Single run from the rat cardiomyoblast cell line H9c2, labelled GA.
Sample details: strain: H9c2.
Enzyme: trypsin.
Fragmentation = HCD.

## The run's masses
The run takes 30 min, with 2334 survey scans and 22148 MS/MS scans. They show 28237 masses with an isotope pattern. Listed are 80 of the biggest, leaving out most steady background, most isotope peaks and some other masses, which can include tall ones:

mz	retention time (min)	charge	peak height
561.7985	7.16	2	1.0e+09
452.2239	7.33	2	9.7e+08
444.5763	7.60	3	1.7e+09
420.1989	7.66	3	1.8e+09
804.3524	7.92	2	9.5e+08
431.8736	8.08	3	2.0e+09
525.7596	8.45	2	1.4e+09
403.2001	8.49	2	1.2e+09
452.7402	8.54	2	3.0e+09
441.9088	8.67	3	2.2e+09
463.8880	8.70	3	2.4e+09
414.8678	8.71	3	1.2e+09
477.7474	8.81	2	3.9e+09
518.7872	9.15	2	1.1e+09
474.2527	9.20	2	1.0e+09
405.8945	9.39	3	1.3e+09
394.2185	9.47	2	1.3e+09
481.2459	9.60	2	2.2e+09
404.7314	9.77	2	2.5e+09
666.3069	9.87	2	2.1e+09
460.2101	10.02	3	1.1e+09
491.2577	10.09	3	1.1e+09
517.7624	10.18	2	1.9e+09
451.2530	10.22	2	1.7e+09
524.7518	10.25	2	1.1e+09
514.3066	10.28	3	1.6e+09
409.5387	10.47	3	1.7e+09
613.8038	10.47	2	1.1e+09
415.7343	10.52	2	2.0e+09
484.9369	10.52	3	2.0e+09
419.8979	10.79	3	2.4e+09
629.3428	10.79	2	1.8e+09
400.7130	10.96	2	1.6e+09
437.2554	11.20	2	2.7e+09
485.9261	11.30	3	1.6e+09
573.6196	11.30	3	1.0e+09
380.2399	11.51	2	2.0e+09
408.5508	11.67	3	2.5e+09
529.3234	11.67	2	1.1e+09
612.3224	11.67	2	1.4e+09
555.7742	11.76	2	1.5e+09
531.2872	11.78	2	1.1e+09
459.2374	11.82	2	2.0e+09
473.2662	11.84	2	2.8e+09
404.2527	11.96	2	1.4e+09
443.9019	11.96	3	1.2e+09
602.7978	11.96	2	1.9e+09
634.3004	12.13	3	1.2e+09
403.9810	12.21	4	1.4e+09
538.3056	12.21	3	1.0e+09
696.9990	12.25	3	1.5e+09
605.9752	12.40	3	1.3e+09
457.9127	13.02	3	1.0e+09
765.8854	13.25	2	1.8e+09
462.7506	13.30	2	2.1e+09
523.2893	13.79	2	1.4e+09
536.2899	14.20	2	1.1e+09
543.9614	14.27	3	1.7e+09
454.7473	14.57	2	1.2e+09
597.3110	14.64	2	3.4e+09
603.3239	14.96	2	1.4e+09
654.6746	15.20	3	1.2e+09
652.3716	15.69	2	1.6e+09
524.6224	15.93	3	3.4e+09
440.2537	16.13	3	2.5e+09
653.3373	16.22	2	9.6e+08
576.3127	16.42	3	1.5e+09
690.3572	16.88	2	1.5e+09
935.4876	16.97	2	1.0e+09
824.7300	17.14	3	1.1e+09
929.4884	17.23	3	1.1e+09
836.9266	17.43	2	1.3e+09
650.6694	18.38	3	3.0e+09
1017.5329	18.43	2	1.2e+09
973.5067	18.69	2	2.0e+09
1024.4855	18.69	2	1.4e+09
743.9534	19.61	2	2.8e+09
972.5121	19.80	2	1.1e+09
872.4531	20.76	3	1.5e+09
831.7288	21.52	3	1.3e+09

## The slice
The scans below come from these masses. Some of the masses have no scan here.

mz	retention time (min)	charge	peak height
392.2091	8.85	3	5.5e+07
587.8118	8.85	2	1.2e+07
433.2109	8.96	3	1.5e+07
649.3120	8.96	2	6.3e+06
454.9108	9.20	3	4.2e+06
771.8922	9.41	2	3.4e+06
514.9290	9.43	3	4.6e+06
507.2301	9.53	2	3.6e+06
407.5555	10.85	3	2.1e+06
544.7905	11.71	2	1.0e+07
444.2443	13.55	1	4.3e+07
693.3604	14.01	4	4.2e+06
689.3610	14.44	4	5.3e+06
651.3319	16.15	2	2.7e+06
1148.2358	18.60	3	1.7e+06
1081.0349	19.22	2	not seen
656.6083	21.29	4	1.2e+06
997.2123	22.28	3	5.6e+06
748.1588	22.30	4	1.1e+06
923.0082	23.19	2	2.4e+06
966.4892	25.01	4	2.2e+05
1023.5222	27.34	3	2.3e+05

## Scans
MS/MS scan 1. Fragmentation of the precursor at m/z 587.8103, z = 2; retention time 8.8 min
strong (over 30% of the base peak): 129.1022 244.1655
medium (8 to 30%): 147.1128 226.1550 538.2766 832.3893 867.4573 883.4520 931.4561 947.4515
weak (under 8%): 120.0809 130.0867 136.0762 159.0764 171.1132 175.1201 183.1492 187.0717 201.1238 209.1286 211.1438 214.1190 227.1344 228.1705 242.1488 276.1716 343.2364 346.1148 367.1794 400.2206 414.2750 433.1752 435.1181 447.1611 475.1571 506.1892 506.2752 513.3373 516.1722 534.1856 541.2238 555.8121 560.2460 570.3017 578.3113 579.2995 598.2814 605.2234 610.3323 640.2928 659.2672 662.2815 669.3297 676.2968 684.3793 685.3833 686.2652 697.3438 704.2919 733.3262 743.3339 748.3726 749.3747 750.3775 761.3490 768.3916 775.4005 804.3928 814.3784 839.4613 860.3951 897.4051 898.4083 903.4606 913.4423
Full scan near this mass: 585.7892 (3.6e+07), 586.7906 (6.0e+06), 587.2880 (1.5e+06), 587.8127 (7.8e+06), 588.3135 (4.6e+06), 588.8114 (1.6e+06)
Peak labels:
| m/z | ion |
|---|---|
| 129.10 | y1-H2O |
| 130.09 | y1-NH3 |
| 147.11 | y1 |
| 211.14 | b2-NH3 |
| 226.16 | y2-H2O |
| 228.17 | b2 |
| 244.17 | y2 |
| 343.24 | y3 |
| 400.22 | b4 |
| 433.18 | internal MDVS |
| 538.28 | y10²⁺ |
| 579.30 | prec-NH3²⁺ |
| 775.40 | y7 |
| 804.39 | a8 |
| 814.38 | b8-H2O |
| 832.39 | b8 |
| 903.46 | a9 |
| 913.44 | b9-H2O |
| 931.46 | b9 |
| 947.45 | y9 |
Peptide candidates:
  VKGDMDVSVPK (secure)

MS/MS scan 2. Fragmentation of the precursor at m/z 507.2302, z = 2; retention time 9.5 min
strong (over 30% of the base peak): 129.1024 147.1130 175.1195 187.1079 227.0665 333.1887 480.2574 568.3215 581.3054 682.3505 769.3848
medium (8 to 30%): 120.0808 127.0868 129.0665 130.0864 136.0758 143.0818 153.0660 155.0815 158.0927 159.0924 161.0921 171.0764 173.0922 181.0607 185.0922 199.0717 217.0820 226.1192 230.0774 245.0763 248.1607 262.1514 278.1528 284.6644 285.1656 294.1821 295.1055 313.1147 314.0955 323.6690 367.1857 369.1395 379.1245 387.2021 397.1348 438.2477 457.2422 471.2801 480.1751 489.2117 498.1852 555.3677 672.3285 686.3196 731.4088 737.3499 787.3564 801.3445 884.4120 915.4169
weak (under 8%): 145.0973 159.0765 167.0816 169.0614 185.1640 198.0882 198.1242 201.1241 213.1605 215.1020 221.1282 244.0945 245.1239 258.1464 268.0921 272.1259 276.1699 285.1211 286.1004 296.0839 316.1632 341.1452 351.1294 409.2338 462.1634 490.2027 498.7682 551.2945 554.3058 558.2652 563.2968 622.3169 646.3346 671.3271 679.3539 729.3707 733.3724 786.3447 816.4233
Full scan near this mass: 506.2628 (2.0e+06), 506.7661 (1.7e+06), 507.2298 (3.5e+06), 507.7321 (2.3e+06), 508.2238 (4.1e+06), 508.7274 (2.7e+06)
Peak labels:
| m/z | ion |
|---|---|
| 120.08 | immonium F |
| 158.09 | y1-NH3 |
| 175.12 | y1 |
| 217.08 | a2 |
| 227.07 | b2-H2O |
| 245.08 | b2 |
| 245.12 | y2-NH3 |
| 262.15 | y2 |
| 314.10 | b3-H2O |
| 316.16 | y3-NH3 |
| 333.19 | y3 |
| 480.26 | y4 |
| 563.30 | y5-H2O |
| 581.31 | y5 |
| 682.35 | y6 |
| 769.38 | y7 |
| 884.41 | y8 |
Peptide candidates:
  EDSTTFASR (secure)

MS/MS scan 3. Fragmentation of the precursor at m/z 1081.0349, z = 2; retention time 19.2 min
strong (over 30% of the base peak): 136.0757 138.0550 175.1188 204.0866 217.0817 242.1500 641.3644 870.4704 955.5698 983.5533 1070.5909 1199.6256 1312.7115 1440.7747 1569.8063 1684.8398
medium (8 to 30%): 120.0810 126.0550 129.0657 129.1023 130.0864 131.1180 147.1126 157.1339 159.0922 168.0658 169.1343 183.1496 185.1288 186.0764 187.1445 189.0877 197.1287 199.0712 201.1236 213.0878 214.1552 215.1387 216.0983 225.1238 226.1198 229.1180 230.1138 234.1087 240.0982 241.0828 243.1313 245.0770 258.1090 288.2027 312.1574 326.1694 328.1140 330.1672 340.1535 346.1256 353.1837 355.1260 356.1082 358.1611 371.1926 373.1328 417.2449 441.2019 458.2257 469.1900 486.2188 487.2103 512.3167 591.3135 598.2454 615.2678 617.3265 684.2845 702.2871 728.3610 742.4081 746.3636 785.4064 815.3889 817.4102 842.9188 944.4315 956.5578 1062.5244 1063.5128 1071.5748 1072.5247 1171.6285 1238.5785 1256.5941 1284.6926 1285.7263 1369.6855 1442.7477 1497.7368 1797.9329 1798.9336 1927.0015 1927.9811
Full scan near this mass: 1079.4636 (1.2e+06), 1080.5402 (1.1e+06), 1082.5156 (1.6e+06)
Peak labels:
| m/z | ion |
|---|---|
| 217.08 | y2-H2O |
| 312.16 | internal ISE-H2O |
| 330.17 | internal ISE |
| 340.15 | internal EDL-H2O |
| 346.13 | y3-H2O |
| 353.18 | internal ELQ-H2O |
| 355.13 | internal QED-H2O |
| 358.16 | internal EDL |
| 371.19 | internal ELQ |
| 373.13 | internal QED |
| 458.23 | internal QISE |
| 486.22 | internal LQED |
| 512.32 | b4 |
| 591.31 | b10-H2O²⁺ |
| 641.36 | b5 |
| 742.41 | b6 |
| 785.41 | b13²⁺ |
| 842.92 | b14²⁺ |
| 870.47 | b7 |
| 944.43 | y8-H2O |
| 983.55 | b8 |
| 1070.59 | b9 |
| 1072.52 | prec-NH3²⁺ |
| 1171.63 | a10 |
| 1199.63 | b10 |
| 1312.71 | b11 |
| 1440.77 | b12 |
| 1569.81 | b13 |
| 1684.84 | b14 |
| 1797.93 | b15 |
| 1798.93 | b15 13C |
| 1927.00 | b16 |
Peptide candidates:
  IRELETQISELQEDLESE (secure)

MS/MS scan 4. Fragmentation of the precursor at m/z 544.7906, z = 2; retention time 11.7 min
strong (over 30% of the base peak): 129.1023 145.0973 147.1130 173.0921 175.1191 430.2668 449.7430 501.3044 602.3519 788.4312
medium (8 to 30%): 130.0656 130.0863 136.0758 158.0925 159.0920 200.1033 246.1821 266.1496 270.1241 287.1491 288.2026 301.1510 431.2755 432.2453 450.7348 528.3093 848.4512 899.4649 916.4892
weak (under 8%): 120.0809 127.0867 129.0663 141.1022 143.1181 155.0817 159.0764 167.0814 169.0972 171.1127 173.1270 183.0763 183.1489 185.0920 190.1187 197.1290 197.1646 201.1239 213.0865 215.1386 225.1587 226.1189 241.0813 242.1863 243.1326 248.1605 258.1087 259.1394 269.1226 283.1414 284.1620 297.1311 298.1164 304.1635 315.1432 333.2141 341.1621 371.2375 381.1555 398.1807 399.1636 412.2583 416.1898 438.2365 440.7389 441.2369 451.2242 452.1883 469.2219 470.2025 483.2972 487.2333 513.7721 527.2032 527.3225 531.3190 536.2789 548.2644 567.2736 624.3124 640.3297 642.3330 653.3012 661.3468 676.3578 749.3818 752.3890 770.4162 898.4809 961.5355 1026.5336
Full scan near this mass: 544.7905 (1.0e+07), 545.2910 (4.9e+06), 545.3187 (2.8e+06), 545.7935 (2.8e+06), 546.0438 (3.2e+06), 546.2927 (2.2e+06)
Peak labels:
| m/z | ion |
|---|---|
| 129.10 | y1-H2O |
| 130.09 | y1-NH3 |
| 141.10 | internal AP-CO |
| 145.10 | a2 |
| 147.11 | y1 |
| 155.08 | b2-H2O |
| 159.09 | immonium W |
| 167.08 | internal PS-H2O |
| 169.10 | internal AP |
| 173.09 | b2 |
| 185.09 | internal PS |
| 200.10 | internal AQ |
| 246.18 | y2 |
| 266.15 | internal PSV-H2O |
| 283.14 | b3-H2O |
| 284.16 | internal PSV |
| 287.15 | internal QW-CO |
| 301.15 | b3 |
| 315.14 | internal QW |
| 333.21 | y3 |
| 412.26 | y4-H2O |
| 430.27 | y4 |
| 449.74 | y8-H2O²⁺ |
| 469.22 | b4-H2O |
| 470.20 | b4-NH3 |
| 483.30 | y5-H2O |
| 487.23 | b4 |
| 501.30 | y5 |
| 536.28 | prec-NH3²⁺ |
| 602.35 | y6 |
| 770.42 | y7-H2O |
| 788.43 | y7 |
| 898.48 | y8-H2O |
| 899.46 | y8-NH3 |
| 916.49 | y8 |
Peptide candidates:
  TAQWTAPSVK (secure)

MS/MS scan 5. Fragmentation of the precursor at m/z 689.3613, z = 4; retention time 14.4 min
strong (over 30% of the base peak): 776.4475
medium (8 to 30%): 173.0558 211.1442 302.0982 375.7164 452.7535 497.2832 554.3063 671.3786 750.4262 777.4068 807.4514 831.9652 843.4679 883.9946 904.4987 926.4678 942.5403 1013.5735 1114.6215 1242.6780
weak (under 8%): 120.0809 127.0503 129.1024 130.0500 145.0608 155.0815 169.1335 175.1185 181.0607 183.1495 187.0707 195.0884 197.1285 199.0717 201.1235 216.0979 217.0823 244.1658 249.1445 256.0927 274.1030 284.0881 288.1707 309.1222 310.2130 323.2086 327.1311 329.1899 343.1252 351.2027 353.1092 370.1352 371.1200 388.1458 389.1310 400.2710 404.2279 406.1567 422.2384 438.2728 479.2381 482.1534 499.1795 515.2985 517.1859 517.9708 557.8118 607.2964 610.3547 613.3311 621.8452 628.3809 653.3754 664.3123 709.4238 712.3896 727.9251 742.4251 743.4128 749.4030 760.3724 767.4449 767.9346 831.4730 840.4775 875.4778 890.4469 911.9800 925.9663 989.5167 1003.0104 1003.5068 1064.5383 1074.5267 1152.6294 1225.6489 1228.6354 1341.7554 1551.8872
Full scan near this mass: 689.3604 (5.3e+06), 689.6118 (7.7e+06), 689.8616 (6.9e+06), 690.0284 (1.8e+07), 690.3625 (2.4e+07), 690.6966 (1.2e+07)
Peak labels:
| m/z | ion |
|---|---|
| 175.12 | y1 |
| 195.09 | b2 |
| 249.14 | y5²⁺ |
| 329.19 | y3 |
| 351.20 | internal PGPV |
| 375.72 | y8²⁺ |
| 404.23 | y9²⁺ |
| 422.24 | internal PVGPA |
| 452.75 | y10²⁺ |
| 479.24 | b5 |
| 497.28 | y5 |
| 554.31 | y6 |
| 607.30 | b6 |
| 653.38 | y7 |
| 664.31 | b7 |
| 749.40 | a8 |
| 750.43 | y8 |
| 760.37 | b8-NH3 |
| 777.41 | b8 |
| 807.45 | y9 |
| 890.45 | b19²⁺ |
| 904.50 | y10 |
| 925.97 | b20²⁺ |
| 926.47 | b20²⁺ 13C |
| 989.52 | y22²⁺ |
| 1003.01 | b22²⁺ |
Peptide candidates:
  GHNGLQGLPGLAGLHGDQGAPGPVGPAGPR (probable)

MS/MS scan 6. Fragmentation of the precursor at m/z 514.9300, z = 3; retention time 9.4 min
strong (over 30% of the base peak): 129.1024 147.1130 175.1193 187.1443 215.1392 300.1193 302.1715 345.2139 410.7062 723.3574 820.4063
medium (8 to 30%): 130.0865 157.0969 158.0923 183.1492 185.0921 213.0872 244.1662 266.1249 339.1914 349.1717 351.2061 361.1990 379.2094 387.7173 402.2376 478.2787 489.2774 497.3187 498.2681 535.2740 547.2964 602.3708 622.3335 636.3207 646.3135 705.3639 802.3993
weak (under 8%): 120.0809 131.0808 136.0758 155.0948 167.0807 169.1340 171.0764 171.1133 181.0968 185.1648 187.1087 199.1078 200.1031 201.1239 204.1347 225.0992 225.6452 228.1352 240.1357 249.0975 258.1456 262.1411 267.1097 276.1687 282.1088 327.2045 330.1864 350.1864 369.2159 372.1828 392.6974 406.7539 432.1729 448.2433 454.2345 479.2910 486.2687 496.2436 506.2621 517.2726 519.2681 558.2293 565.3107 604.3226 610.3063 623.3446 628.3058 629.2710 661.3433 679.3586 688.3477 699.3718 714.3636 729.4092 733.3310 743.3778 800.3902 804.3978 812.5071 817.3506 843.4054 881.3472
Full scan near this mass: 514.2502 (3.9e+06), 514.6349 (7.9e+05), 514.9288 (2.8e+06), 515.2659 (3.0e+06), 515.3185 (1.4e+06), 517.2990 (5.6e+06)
Peak labels:
| m/z | ion |
|---|---|
| 129.10 | y1-H2O |
| 130.09 | y1-NH3 |
| 147.11 | y1 |
| 249.10 | b2-NH3 |
| 262.14 | y2 |
| 266.12 | b2 |
| 349.17 | y3 |
| 361.20 | b3-H2O |
| 379.21 | b3 |
| 410.71 | y8²⁺ |
| 448.24 | y4 |
| 454.23 | b9²⁺ |
| 478.28 | b4 |
| 496.24 | b10-NH3²⁺ |
| 535.27 | y5 |
| 547.30 | b5-H2O |
| 565.31 | b5 |
| 604.32 | b6-H2O |
| 622.33 | b6 |
| 636.32 | y6 |
| 705.36 | b7-H2O |
| 723.36 | y7 |
| 802.40 | y8-H2O |
| 820.41 | y8 |
Peptide candidates:
  HQIVSGTPSTSVSDK (secure)
Probable second peptide in the scan: HEYQANGPEDLNR (3+), giving y1 175.12, b2 267.11, y4 517.27, b4 558.23, b5 629.27, y5 646.31, y7 800.39

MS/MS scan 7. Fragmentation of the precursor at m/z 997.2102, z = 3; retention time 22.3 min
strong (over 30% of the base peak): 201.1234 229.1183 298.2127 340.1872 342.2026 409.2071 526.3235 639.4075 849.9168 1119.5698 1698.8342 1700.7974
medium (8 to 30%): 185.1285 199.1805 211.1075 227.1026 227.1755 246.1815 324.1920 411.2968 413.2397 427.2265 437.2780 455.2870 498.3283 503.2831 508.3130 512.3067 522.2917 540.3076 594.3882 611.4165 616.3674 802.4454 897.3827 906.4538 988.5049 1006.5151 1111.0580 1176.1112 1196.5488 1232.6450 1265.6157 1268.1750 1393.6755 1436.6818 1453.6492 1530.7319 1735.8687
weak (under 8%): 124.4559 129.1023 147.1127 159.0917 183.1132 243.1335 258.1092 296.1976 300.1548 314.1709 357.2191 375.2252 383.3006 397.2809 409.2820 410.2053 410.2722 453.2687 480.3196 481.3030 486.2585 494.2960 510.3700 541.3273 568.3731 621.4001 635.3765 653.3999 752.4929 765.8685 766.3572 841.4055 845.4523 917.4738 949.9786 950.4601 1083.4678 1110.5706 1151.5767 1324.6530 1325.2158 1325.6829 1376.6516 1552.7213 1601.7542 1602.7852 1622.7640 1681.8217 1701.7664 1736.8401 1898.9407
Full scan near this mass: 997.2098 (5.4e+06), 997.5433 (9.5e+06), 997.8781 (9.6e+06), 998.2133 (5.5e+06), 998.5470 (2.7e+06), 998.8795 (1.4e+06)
Peak labels:
| m/z | ion |
|---|---|
| 129.10 | y1-H2O |
| 147.11 | y1 |
| 159.09 | immonium W |
| 185.13 | internal LA |
| 199.18 | internal LL-CO |
| 201.12 | a2 |
| 211.11 | b2-H2O |
| 227.10 | internal PE |
| 227.18 | internal LL |
| 229.12 | b2 |
| 243.13 | internal EL |
| 246.18 | y2 |
| 258.11 | internal QE |
| 298.21 | internal LLA |
| 324.19 | b3-H2O |
| 340.19 | internal LPE |
| 342.20 | b3 |
| 375.23 | y3 |
| 397.28 | internal VLLA |
| 411.30 | internal LLAL |
| 437.28 | b4-H2O |
| 453.27 | internal LLPE |
| 455.29 | b4 |
| 486.26 | y4-NH3 |
| 498.33 | a5 |
| 503.28 | y4 |
| 508.31 | b5-H2O |
| 526.32 | b5 |
| 611.42 | a6 |
| 616.37 | y5 |
| 621.40 | b6-H2O |
| 639.41 | b6 |
| 752.49 | b7 |
| 765.87 | y12²⁺ |
| 802.45 | y6 |
| 841.41 | y14-NH3²⁺ |
| 849.92 | y14²⁺ |
| 906.45 | y15²⁺ |
| 917.47 | y7 |
| 949.98 | y16²⁺ |
| 988.50 | y8 |
| 1006.52 | y17²⁺ |
| 1111.06 | y19-NH3²⁺ |
| 1119.57 | y19²⁺ |
| 1151.58 | y9 |
| 1176.11 | y20²⁺ |
| 1232.65 | y21²⁺ |
| 1265.62 | y10 |
| 1268.18 | y22²⁺ |
| 1376.65 | y11-NH3 |
| 1393.68 | y11 |
| 1530.73 | y12 |
| 1698.83 | y14 |
| 1898.94 | y16 |
Peptide candidates:
  EVLLALLPELSIPAHQNYADWLQEVK (secure)

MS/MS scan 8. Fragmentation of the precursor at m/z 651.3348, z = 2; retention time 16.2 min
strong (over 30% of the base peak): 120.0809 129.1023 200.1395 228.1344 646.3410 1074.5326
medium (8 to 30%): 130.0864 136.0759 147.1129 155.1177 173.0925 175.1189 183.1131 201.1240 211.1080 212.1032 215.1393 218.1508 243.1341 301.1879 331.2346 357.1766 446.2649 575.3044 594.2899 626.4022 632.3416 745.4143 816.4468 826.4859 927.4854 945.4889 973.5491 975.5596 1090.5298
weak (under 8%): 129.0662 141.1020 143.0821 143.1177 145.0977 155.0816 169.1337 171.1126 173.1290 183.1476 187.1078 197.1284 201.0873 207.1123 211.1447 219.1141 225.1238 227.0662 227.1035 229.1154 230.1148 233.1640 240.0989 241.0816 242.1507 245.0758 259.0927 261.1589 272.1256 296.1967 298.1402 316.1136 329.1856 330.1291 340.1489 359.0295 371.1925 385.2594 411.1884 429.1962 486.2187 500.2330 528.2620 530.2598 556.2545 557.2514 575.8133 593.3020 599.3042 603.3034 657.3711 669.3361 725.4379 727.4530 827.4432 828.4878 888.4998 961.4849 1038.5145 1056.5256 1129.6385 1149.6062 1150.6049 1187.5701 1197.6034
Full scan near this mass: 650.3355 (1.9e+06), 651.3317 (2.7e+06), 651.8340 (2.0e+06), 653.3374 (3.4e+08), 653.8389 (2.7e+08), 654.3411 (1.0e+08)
Peak labels:
| m/z | ion |
|---|---|
| 129.10 | y1-H2O |
| 130.09 | y1-NH3 |
| 143.12 | internal AV-CO |
| 147.11 | y1 |
| 171.11 | internal AV |
| 173.09 | internal EA-CO |
| 200.14 | a2 |
| 201.09 | internal EA |
| 201.12 | y2-NH3 |
| 211.11 | b2-NH3 |
| 215.14 | internal LE-CO |
| 218.15 | y2 |
| 225.12 | internal LE-H2O |
| 227.07 | internal ED-H2O |
| 228.13 | b2 |
| 241.08 | internal EE-H2O |
| 242.15 | internal AVA |
| 243.13 | internal LE |
| 245.08 | internal ED |
| 259.09 | internal EE |
| 316.11 | internal AED |
| 329.19 | a3 |
| 330.13 | internal EEA |
| 331.23 | y3 |
| 340.15 | b3-NH3 |
| 357.18 | b3 |
| 371.19 | internal EAVA |
| 429.20 | internal EEAV |
| 446.26 | y4 |
| 486.22 | b4 |
| 557.25 | b5 |
| 575.30 | y5 |
| 646.34 | y6 |
| 745.41 | y7 |
| 816.45 | y8 |
| 927.49 | y9-H2O |
| 945.49 | y9 |
| 1056.53 | y10-H2O |
| 1074.53 | y10 |
Peptide candidates:
  NLEEAVAEDLAK (secure)

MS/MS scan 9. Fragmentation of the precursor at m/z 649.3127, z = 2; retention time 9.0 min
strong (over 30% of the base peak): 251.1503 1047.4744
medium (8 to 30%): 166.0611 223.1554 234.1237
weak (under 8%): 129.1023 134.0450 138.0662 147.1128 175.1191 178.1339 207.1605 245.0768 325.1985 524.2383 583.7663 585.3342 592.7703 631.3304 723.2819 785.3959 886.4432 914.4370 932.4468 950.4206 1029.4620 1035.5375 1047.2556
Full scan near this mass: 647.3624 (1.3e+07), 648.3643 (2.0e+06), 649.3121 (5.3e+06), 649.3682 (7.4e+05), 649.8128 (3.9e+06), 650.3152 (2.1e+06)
Peak labels:
| m/z | ion |
|---|---|
| 134.05 | y1 |
| 223.16 | a2 |
| 245.08 | y2-H2O |
| 251.15 | b2 |
| 325.20 | internal PAR |
| 524.24 | y9²⁺ |
| 583.77 | y10-H2O²⁺ |
| 592.77 | y10²⁺ |
| 723.28 | y6 |
| 950.42 | y8 |
| 1029.46 | y9-H2O |
| 1035.54 | b9 |
| 1047.47 | y9 |
Peptide candidates:
  LHPARPYAEED (secure)

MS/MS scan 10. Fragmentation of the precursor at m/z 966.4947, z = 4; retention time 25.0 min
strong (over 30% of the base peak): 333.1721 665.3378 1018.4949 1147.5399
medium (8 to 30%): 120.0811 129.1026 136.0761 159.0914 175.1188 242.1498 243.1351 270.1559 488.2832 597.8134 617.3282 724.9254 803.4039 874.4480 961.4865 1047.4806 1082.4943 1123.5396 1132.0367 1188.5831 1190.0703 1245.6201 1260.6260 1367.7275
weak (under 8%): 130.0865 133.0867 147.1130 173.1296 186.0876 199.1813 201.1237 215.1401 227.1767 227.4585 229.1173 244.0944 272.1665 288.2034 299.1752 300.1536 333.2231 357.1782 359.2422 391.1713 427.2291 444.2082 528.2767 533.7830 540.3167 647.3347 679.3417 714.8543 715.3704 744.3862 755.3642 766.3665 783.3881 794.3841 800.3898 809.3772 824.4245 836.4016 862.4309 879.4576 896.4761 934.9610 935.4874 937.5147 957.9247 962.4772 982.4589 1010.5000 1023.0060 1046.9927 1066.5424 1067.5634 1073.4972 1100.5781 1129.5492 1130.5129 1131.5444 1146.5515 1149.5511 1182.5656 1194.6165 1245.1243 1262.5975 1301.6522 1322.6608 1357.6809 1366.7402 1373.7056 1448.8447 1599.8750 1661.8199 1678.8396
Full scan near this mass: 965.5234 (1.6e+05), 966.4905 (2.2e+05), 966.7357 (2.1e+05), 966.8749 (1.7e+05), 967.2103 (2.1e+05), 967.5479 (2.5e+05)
Peak labels: -
Peptide candidates: unassigned

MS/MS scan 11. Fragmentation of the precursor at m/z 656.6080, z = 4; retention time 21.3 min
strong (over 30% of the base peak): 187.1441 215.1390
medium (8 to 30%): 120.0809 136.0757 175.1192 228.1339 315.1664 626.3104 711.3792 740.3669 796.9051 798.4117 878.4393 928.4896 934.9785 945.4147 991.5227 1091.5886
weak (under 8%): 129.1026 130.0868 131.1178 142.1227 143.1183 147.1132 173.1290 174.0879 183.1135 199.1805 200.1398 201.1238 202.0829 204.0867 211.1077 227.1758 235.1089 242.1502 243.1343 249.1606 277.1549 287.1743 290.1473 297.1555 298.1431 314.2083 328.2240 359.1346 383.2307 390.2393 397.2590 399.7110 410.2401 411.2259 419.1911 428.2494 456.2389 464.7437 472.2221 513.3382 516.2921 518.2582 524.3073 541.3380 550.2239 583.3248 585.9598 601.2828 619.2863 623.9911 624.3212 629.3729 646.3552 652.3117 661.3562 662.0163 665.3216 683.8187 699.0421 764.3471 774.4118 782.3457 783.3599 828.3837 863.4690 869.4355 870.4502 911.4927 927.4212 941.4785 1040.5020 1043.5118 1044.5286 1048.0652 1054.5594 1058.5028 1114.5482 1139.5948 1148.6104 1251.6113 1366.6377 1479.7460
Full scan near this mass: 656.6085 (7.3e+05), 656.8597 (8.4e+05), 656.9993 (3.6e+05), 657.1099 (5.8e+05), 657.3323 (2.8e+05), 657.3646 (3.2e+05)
Peak labels:
| m/z | ion |
|---|---|
| 136.08 | immonium Y |
| 173.13 | internal SL-CO |
| 174.09 | internal NS-CO |
| 175.12 | y1 |
| 183.11 | internal SL-H2O |
| 187.14 | a2 |
| 199.18 | internal IL-CO |
| 200.14 | internal LN-CO |
| 201.12 | internal SL |
| 202.08 | internal NS |
| 215.14 | b2 |
| 227.18 | internal IL |
| 228.13 | internal LN |
| 249.16 | internal LY-CO |
| 277.15 | internal LY |
| 290.15 | y2 |
| 314.21 | internal SLL |
| 315.17 | y5-NH3²⁺ |
| 328.22 | b3 |
| 390.24 | internal LLY |
| 419.19 | y3 |
| 428.25 | internal ILNS |
| 456.24 | y8-NH3²⁺ |
| 464.74 | y8²⁺ |
| 518.26 | y4 |
| 585.96 | y15³⁺ |
| 626.31 | y11²⁺ |
| 646.36 | y5 |
| 661.36 | y17³⁺ |
| 683.82 | y12²⁺ |
| 699.04 | y18³⁺ |
| 740.37 | y13²⁺ |
| 774.41 | y6 |
| 796.91 | y14²⁺ |
| 869.44 | y15-H2O²⁺ |
| 878.44 | y15²⁺ |
| 928.49 | y8 |
| 934.98 | y16²⁺ |
| 991.52 | y17²⁺ |
| 1043.51 | y9 |
| 1048.07 | y18²⁺ |
| 1091.59 | y19²⁺ |
| 1114.55 | y10 |
| 1139.59 | y20-H2O²⁺ |
| 1148.61 | y20²⁺ |
| 1251.61 | y11 |
| 1366.64 | y12 |
| 1479.75 | y13 |
Peptide candidates:
  TILNSLLLYILDHADGPQKVEDR (secure)

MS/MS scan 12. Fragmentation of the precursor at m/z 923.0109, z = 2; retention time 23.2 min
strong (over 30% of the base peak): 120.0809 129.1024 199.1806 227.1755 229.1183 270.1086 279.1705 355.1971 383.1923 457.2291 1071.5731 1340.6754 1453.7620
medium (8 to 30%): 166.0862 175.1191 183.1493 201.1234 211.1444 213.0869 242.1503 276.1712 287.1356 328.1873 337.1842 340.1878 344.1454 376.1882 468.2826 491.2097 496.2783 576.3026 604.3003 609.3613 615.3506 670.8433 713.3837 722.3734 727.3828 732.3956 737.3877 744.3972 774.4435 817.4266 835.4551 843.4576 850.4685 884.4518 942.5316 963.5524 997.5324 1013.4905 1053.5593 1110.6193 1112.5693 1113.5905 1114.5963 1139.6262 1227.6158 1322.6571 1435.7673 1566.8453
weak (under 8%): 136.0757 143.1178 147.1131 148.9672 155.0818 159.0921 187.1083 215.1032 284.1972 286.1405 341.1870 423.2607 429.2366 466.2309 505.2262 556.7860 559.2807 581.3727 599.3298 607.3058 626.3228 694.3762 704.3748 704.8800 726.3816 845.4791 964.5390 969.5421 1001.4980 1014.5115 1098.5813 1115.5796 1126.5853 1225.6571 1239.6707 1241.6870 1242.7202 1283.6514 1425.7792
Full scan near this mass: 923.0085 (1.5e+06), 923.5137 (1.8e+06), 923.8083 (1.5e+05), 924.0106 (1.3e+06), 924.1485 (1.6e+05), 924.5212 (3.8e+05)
Peak labels:
| m/z | ion |
|---|---|
| 120.08 | immonium F |
| 166.09 | y1 |
| 183.15 | internal PL-CO |
| 187.11 | internal DV-CO |
| 199.18 | internal IL-CO |
| 201.12 | a2 |
| 211.14 | internal PL |
| 213.09 | internal PD |
| 215.10 | internal DV |
| 227.18 | internal IL |
| 229.12 | b2 |
| 270.11 | internal PDG |
| 276.17 | internal FK |
| 279.17 | y2 |
| 284.20 | internal GIL |
| 286.14 | internal DGI |
| 328.19 | b3 |
| 340.19 | internal PLE |
| 344.15 | internal DVE |
| 376.19 | internal VEF |
| 383.19 | internal PDGI |
| 429.24 | a4 |
| 457.23 | b4 |
| 468.28 | internal KPLE |
| 496.28 | internal PDGIL |
| 576.30 | b10-NH3²⁺ |
| 604.30 | b5 |
| 609.36 | internal PDGILL |
| 670.84 | b12²⁺ |
| 727.38 | b13²⁺ |
| 732.40 | b6 |
| 774.44 | y7 |
| 942.53 | b8 |
| 1053.56 | b9-H2O |
| 1071.57 | b9 |
| 1283.65 | b11 |
| 1322.66 | b12-H2O |
| 1340.68 | b12 |
| 1453.76 | b13 |
| 1566.85 | b14 |
Peptide candidates:
  LDVEFKPLEPDGILLF (secure)

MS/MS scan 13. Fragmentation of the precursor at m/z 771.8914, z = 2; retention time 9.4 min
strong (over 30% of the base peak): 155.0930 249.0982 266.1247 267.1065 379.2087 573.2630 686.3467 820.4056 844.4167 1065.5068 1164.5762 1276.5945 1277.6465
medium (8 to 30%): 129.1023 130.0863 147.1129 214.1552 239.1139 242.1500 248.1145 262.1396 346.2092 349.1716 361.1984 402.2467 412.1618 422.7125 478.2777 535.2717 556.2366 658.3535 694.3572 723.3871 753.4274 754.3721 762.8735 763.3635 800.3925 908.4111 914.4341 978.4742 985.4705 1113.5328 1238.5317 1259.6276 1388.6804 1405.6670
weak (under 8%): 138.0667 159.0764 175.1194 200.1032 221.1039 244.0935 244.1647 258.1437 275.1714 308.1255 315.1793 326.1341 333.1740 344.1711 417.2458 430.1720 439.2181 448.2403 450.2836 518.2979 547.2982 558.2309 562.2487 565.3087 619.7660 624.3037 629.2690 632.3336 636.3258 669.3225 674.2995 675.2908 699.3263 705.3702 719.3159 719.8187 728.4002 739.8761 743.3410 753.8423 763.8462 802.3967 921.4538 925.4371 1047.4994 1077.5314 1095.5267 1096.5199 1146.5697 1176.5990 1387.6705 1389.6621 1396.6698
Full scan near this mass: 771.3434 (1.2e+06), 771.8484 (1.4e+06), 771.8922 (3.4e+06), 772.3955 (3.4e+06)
The same neutral mass as scan 6, in a different charge state and at about the same time. The peaks in common include scan 6's b5, y1, y2, y3, y4, y5, y6 and y8.
Peak labels:
| m/z | ion |
|---|---|
| 129.10 | y1-H2O |
| 130.09 | y1-NH3 |
| 147.11 | y1 |
| 159.08 | internal GT |
| 214.16 | internal QI-CO |
| 242.15 | internal QI |
| 248.11 | b2-H2O |
| 249.10 | b2-NH3 |
| 262.14 | y2 |
| 266.12 | b2 |
| 349.17 | y3 |
| 361.20 | b3-H2O |
| 379.21 | b3 |
| 448.24 | y4 |
| 450.28 | a4 |
| 478.28 | b4 |
| 535.27 | y5 |
| 547.30 | b5-H2O |
| 565.31 | b5 |
| 636.33 | y6 |
| 694.36 | y14-H2O²⁺ |
| 705.37 | b7-H2O |
| 802.40 | y8-H2O |
| 820.41 | y8 |
| 921.45 | y9 |
| 978.47 | y10 |
| 1047.50 | y11-H2O |
| 1065.51 | y11 |
| 1077.53 | b11-H2O |
| 1146.57 | y12-H2O |
| 1164.58 | y12 |
| 1176.60 | b12-H2O |
| 1388.68 | y14-NH3 |
| 1396.67 | b14 |
Peptide candidates:
  HQIVSGTPSTSVSDK (secure)

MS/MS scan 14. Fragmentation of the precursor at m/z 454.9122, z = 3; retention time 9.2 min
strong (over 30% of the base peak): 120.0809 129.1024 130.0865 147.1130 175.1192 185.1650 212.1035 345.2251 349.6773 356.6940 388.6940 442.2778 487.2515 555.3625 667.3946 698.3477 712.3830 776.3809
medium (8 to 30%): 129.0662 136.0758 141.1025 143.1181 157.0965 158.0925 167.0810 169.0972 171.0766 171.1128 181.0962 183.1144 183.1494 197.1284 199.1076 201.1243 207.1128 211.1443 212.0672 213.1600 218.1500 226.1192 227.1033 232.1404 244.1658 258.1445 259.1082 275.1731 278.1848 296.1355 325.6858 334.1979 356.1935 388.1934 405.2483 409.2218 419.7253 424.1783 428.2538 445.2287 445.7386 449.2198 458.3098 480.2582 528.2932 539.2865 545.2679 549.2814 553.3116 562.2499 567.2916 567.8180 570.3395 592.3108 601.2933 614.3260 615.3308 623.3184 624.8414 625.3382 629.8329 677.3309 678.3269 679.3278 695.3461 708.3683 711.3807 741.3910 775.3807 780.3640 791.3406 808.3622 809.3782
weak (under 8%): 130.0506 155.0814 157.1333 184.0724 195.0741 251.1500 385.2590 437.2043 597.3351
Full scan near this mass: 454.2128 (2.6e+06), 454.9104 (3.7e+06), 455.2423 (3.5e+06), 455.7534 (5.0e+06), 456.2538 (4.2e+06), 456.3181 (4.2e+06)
Peak labels:
| m/z | ion |
|---|---|
| 158.09 | y1-NH3 |
| 175.12 | y1 |
| 296.14 | b3 |
| 325.69 | y6-NH3²⁺ |
| 334.20 | y6²⁺ |
| 385.26 | y3 |
| 388.19 | b8-NH3²⁺ |
| 388.69 | b8-NH3²⁺ 13C |
| 409.22 | b4 |
| 442.28 | y4 |
| 480.26 | b5 |
| 549.28 | b6-H2O |
| 553.31 | y5-NH3 |
| 567.29 | b6 |
| 570.34 | y5 |
| 667.39 | y6 |
| 677.33 | b7-H2O |
| 678.33 | b7-NH3 |
| 679.33 | b7-NH3 13C |
| 695.35 | b7 |
| 775.38 | b8-NH3 |
| 776.38 | b8-NH3 13C |
Peptide candidates:
  TGHLASQPQGPLR picked at isotope +1 (probable)

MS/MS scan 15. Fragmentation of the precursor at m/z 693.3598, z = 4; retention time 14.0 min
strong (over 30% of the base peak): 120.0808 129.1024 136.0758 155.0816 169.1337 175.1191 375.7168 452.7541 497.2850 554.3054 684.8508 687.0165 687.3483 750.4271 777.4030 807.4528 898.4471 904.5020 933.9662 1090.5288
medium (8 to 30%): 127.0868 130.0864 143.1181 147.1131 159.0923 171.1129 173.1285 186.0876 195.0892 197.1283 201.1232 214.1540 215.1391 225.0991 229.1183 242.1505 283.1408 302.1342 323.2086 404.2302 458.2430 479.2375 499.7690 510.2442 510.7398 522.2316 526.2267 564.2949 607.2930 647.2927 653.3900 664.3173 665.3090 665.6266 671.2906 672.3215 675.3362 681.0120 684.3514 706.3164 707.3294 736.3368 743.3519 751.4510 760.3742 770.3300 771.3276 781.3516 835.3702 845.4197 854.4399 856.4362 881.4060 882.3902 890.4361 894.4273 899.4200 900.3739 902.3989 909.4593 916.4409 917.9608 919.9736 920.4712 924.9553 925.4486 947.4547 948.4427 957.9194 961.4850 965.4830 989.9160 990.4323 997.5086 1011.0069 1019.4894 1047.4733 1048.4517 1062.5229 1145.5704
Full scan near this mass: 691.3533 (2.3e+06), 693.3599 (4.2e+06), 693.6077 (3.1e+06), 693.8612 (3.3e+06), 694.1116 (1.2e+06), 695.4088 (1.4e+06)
Peak labels: -
Peptide candidates: none found

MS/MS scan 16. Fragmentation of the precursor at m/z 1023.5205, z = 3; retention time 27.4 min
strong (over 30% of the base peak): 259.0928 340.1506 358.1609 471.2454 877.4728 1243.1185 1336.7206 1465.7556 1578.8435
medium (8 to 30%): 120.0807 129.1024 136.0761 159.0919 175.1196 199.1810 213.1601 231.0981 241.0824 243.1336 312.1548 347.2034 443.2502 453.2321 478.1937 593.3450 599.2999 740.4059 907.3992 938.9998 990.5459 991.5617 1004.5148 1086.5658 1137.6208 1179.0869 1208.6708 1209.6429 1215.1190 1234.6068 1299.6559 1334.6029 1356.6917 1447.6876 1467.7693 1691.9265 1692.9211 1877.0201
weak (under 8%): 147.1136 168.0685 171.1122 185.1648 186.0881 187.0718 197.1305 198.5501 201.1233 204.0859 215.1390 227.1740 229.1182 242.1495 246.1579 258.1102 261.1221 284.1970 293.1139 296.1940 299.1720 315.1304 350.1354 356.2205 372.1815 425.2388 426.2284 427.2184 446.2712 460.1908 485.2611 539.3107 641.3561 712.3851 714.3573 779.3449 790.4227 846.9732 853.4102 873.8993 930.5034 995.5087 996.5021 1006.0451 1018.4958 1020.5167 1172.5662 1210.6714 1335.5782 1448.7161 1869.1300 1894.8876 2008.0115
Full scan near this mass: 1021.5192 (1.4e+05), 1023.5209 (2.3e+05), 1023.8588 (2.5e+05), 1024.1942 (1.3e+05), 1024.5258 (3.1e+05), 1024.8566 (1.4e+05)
Peak labels:
| m/z | ion |
|---|---|
| 120.08 | immonium F |
| 136.08 | immonium Y |
| 171.11 | internal IG |
| 175.12 | y1 |
| 185.16 | internal VL-CO |
| 186.09 | internal GQ |
| 187.07 | internal GE |
| 199.18 | internal LI-CO |
| 201.12 | internal VT |
| 213.16 | internal VL |
| 215.14 | internal LE-CO |
| 227.17 | internal LI |
| 229.12 | internal EV |
| 231.10 | a2 |
| 241.08 | b2-H2O |
| 242.15 | internal QL |
| 243.13 | internal LE |
| 246.16 | y2 |
| 258.11 | internal EQ |
| 259.09 | b2 |
| 284.20 | internal LIG |
| 293.11 | internal EY |
| 299.17 | internal GQL |
| 315.13 | internal GAGE |
| 340.15 | b3-H2O |
| 347.20 | y3 |
| 350.14 | internal GEY |
| 356.22 | internal LLE |
| 358.16 | b3 |
| 443.25 | a4 |
| 446.27 | y4 |
| 453.23 | b4-H2O |
| 471.25 | b4 |
| 593.35 | y5 |
| 641.36 | b6 |
| 712.39 | b7 |
| 740.41 | y6 |
| 877.47 | y7 |
| 930.50 | y16-NH3²⁺ |
| 939.00 | y16²⁺ |
| 990.55 | y8 |
| 995.51 | y17-H2O²⁺ |
| 1004.51 | y17²⁺ |
| 1137.62 | y9 |
| 1179.09 | y20²⁺ |
| 1208.67 | y10 |
| 1234.61 | y22-NH3²⁺ |
| 1243.12 | y22²⁺ |
| 1299.66 | y23²⁺ |
| 1336.72 | y11 |
| 1448.72 | y12-NH3 |
| 1465.76 | y12 |
| 1578.84 | y13 |
| 1691.93 | y14 |
| 1692.92 | y14 13C |
| 1877.02 | y16 |
| 2008.01 | y17 |
Peptide candidates:
  EEVLIGAGEYMGQLLEQAFLHFFVTAR (secure)

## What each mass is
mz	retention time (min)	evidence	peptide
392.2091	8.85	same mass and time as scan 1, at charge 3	VKGDMDVSVPK
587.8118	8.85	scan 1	VKGDMDVSVPK
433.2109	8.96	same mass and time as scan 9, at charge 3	LHPARPYAEED
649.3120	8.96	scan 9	LHPARPYAEED
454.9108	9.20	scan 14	TGHLASQPQGPLR picked at isotope +1
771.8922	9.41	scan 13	HQIVSGTPSTSVSDK
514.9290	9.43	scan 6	HQIVSGTPSTSVSDK
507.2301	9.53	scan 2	EDSTTFASR
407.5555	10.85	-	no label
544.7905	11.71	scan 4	TAQWTAPSVK
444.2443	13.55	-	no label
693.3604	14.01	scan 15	no label
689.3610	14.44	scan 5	GHNGLQGLPGLAGLHGDQGAPGPVGPAGPR
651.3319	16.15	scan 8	NLEEAVAEDLAK
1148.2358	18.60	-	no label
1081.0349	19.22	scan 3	IRELETQISELQEDLESE
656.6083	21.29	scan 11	TILNSLLLYILDHADGPQKVEDR
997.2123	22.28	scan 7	EVLLALLPELSIPAHQNYADWLQEVK
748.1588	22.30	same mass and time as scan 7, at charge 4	EVLLALLPELSIPAHQNYADWLQEVK
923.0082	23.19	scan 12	LDVEFKPLEPDGILLF
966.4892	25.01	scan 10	no label
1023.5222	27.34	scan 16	EEVLIGAGEYMGQLLEQAFLHFFVTAR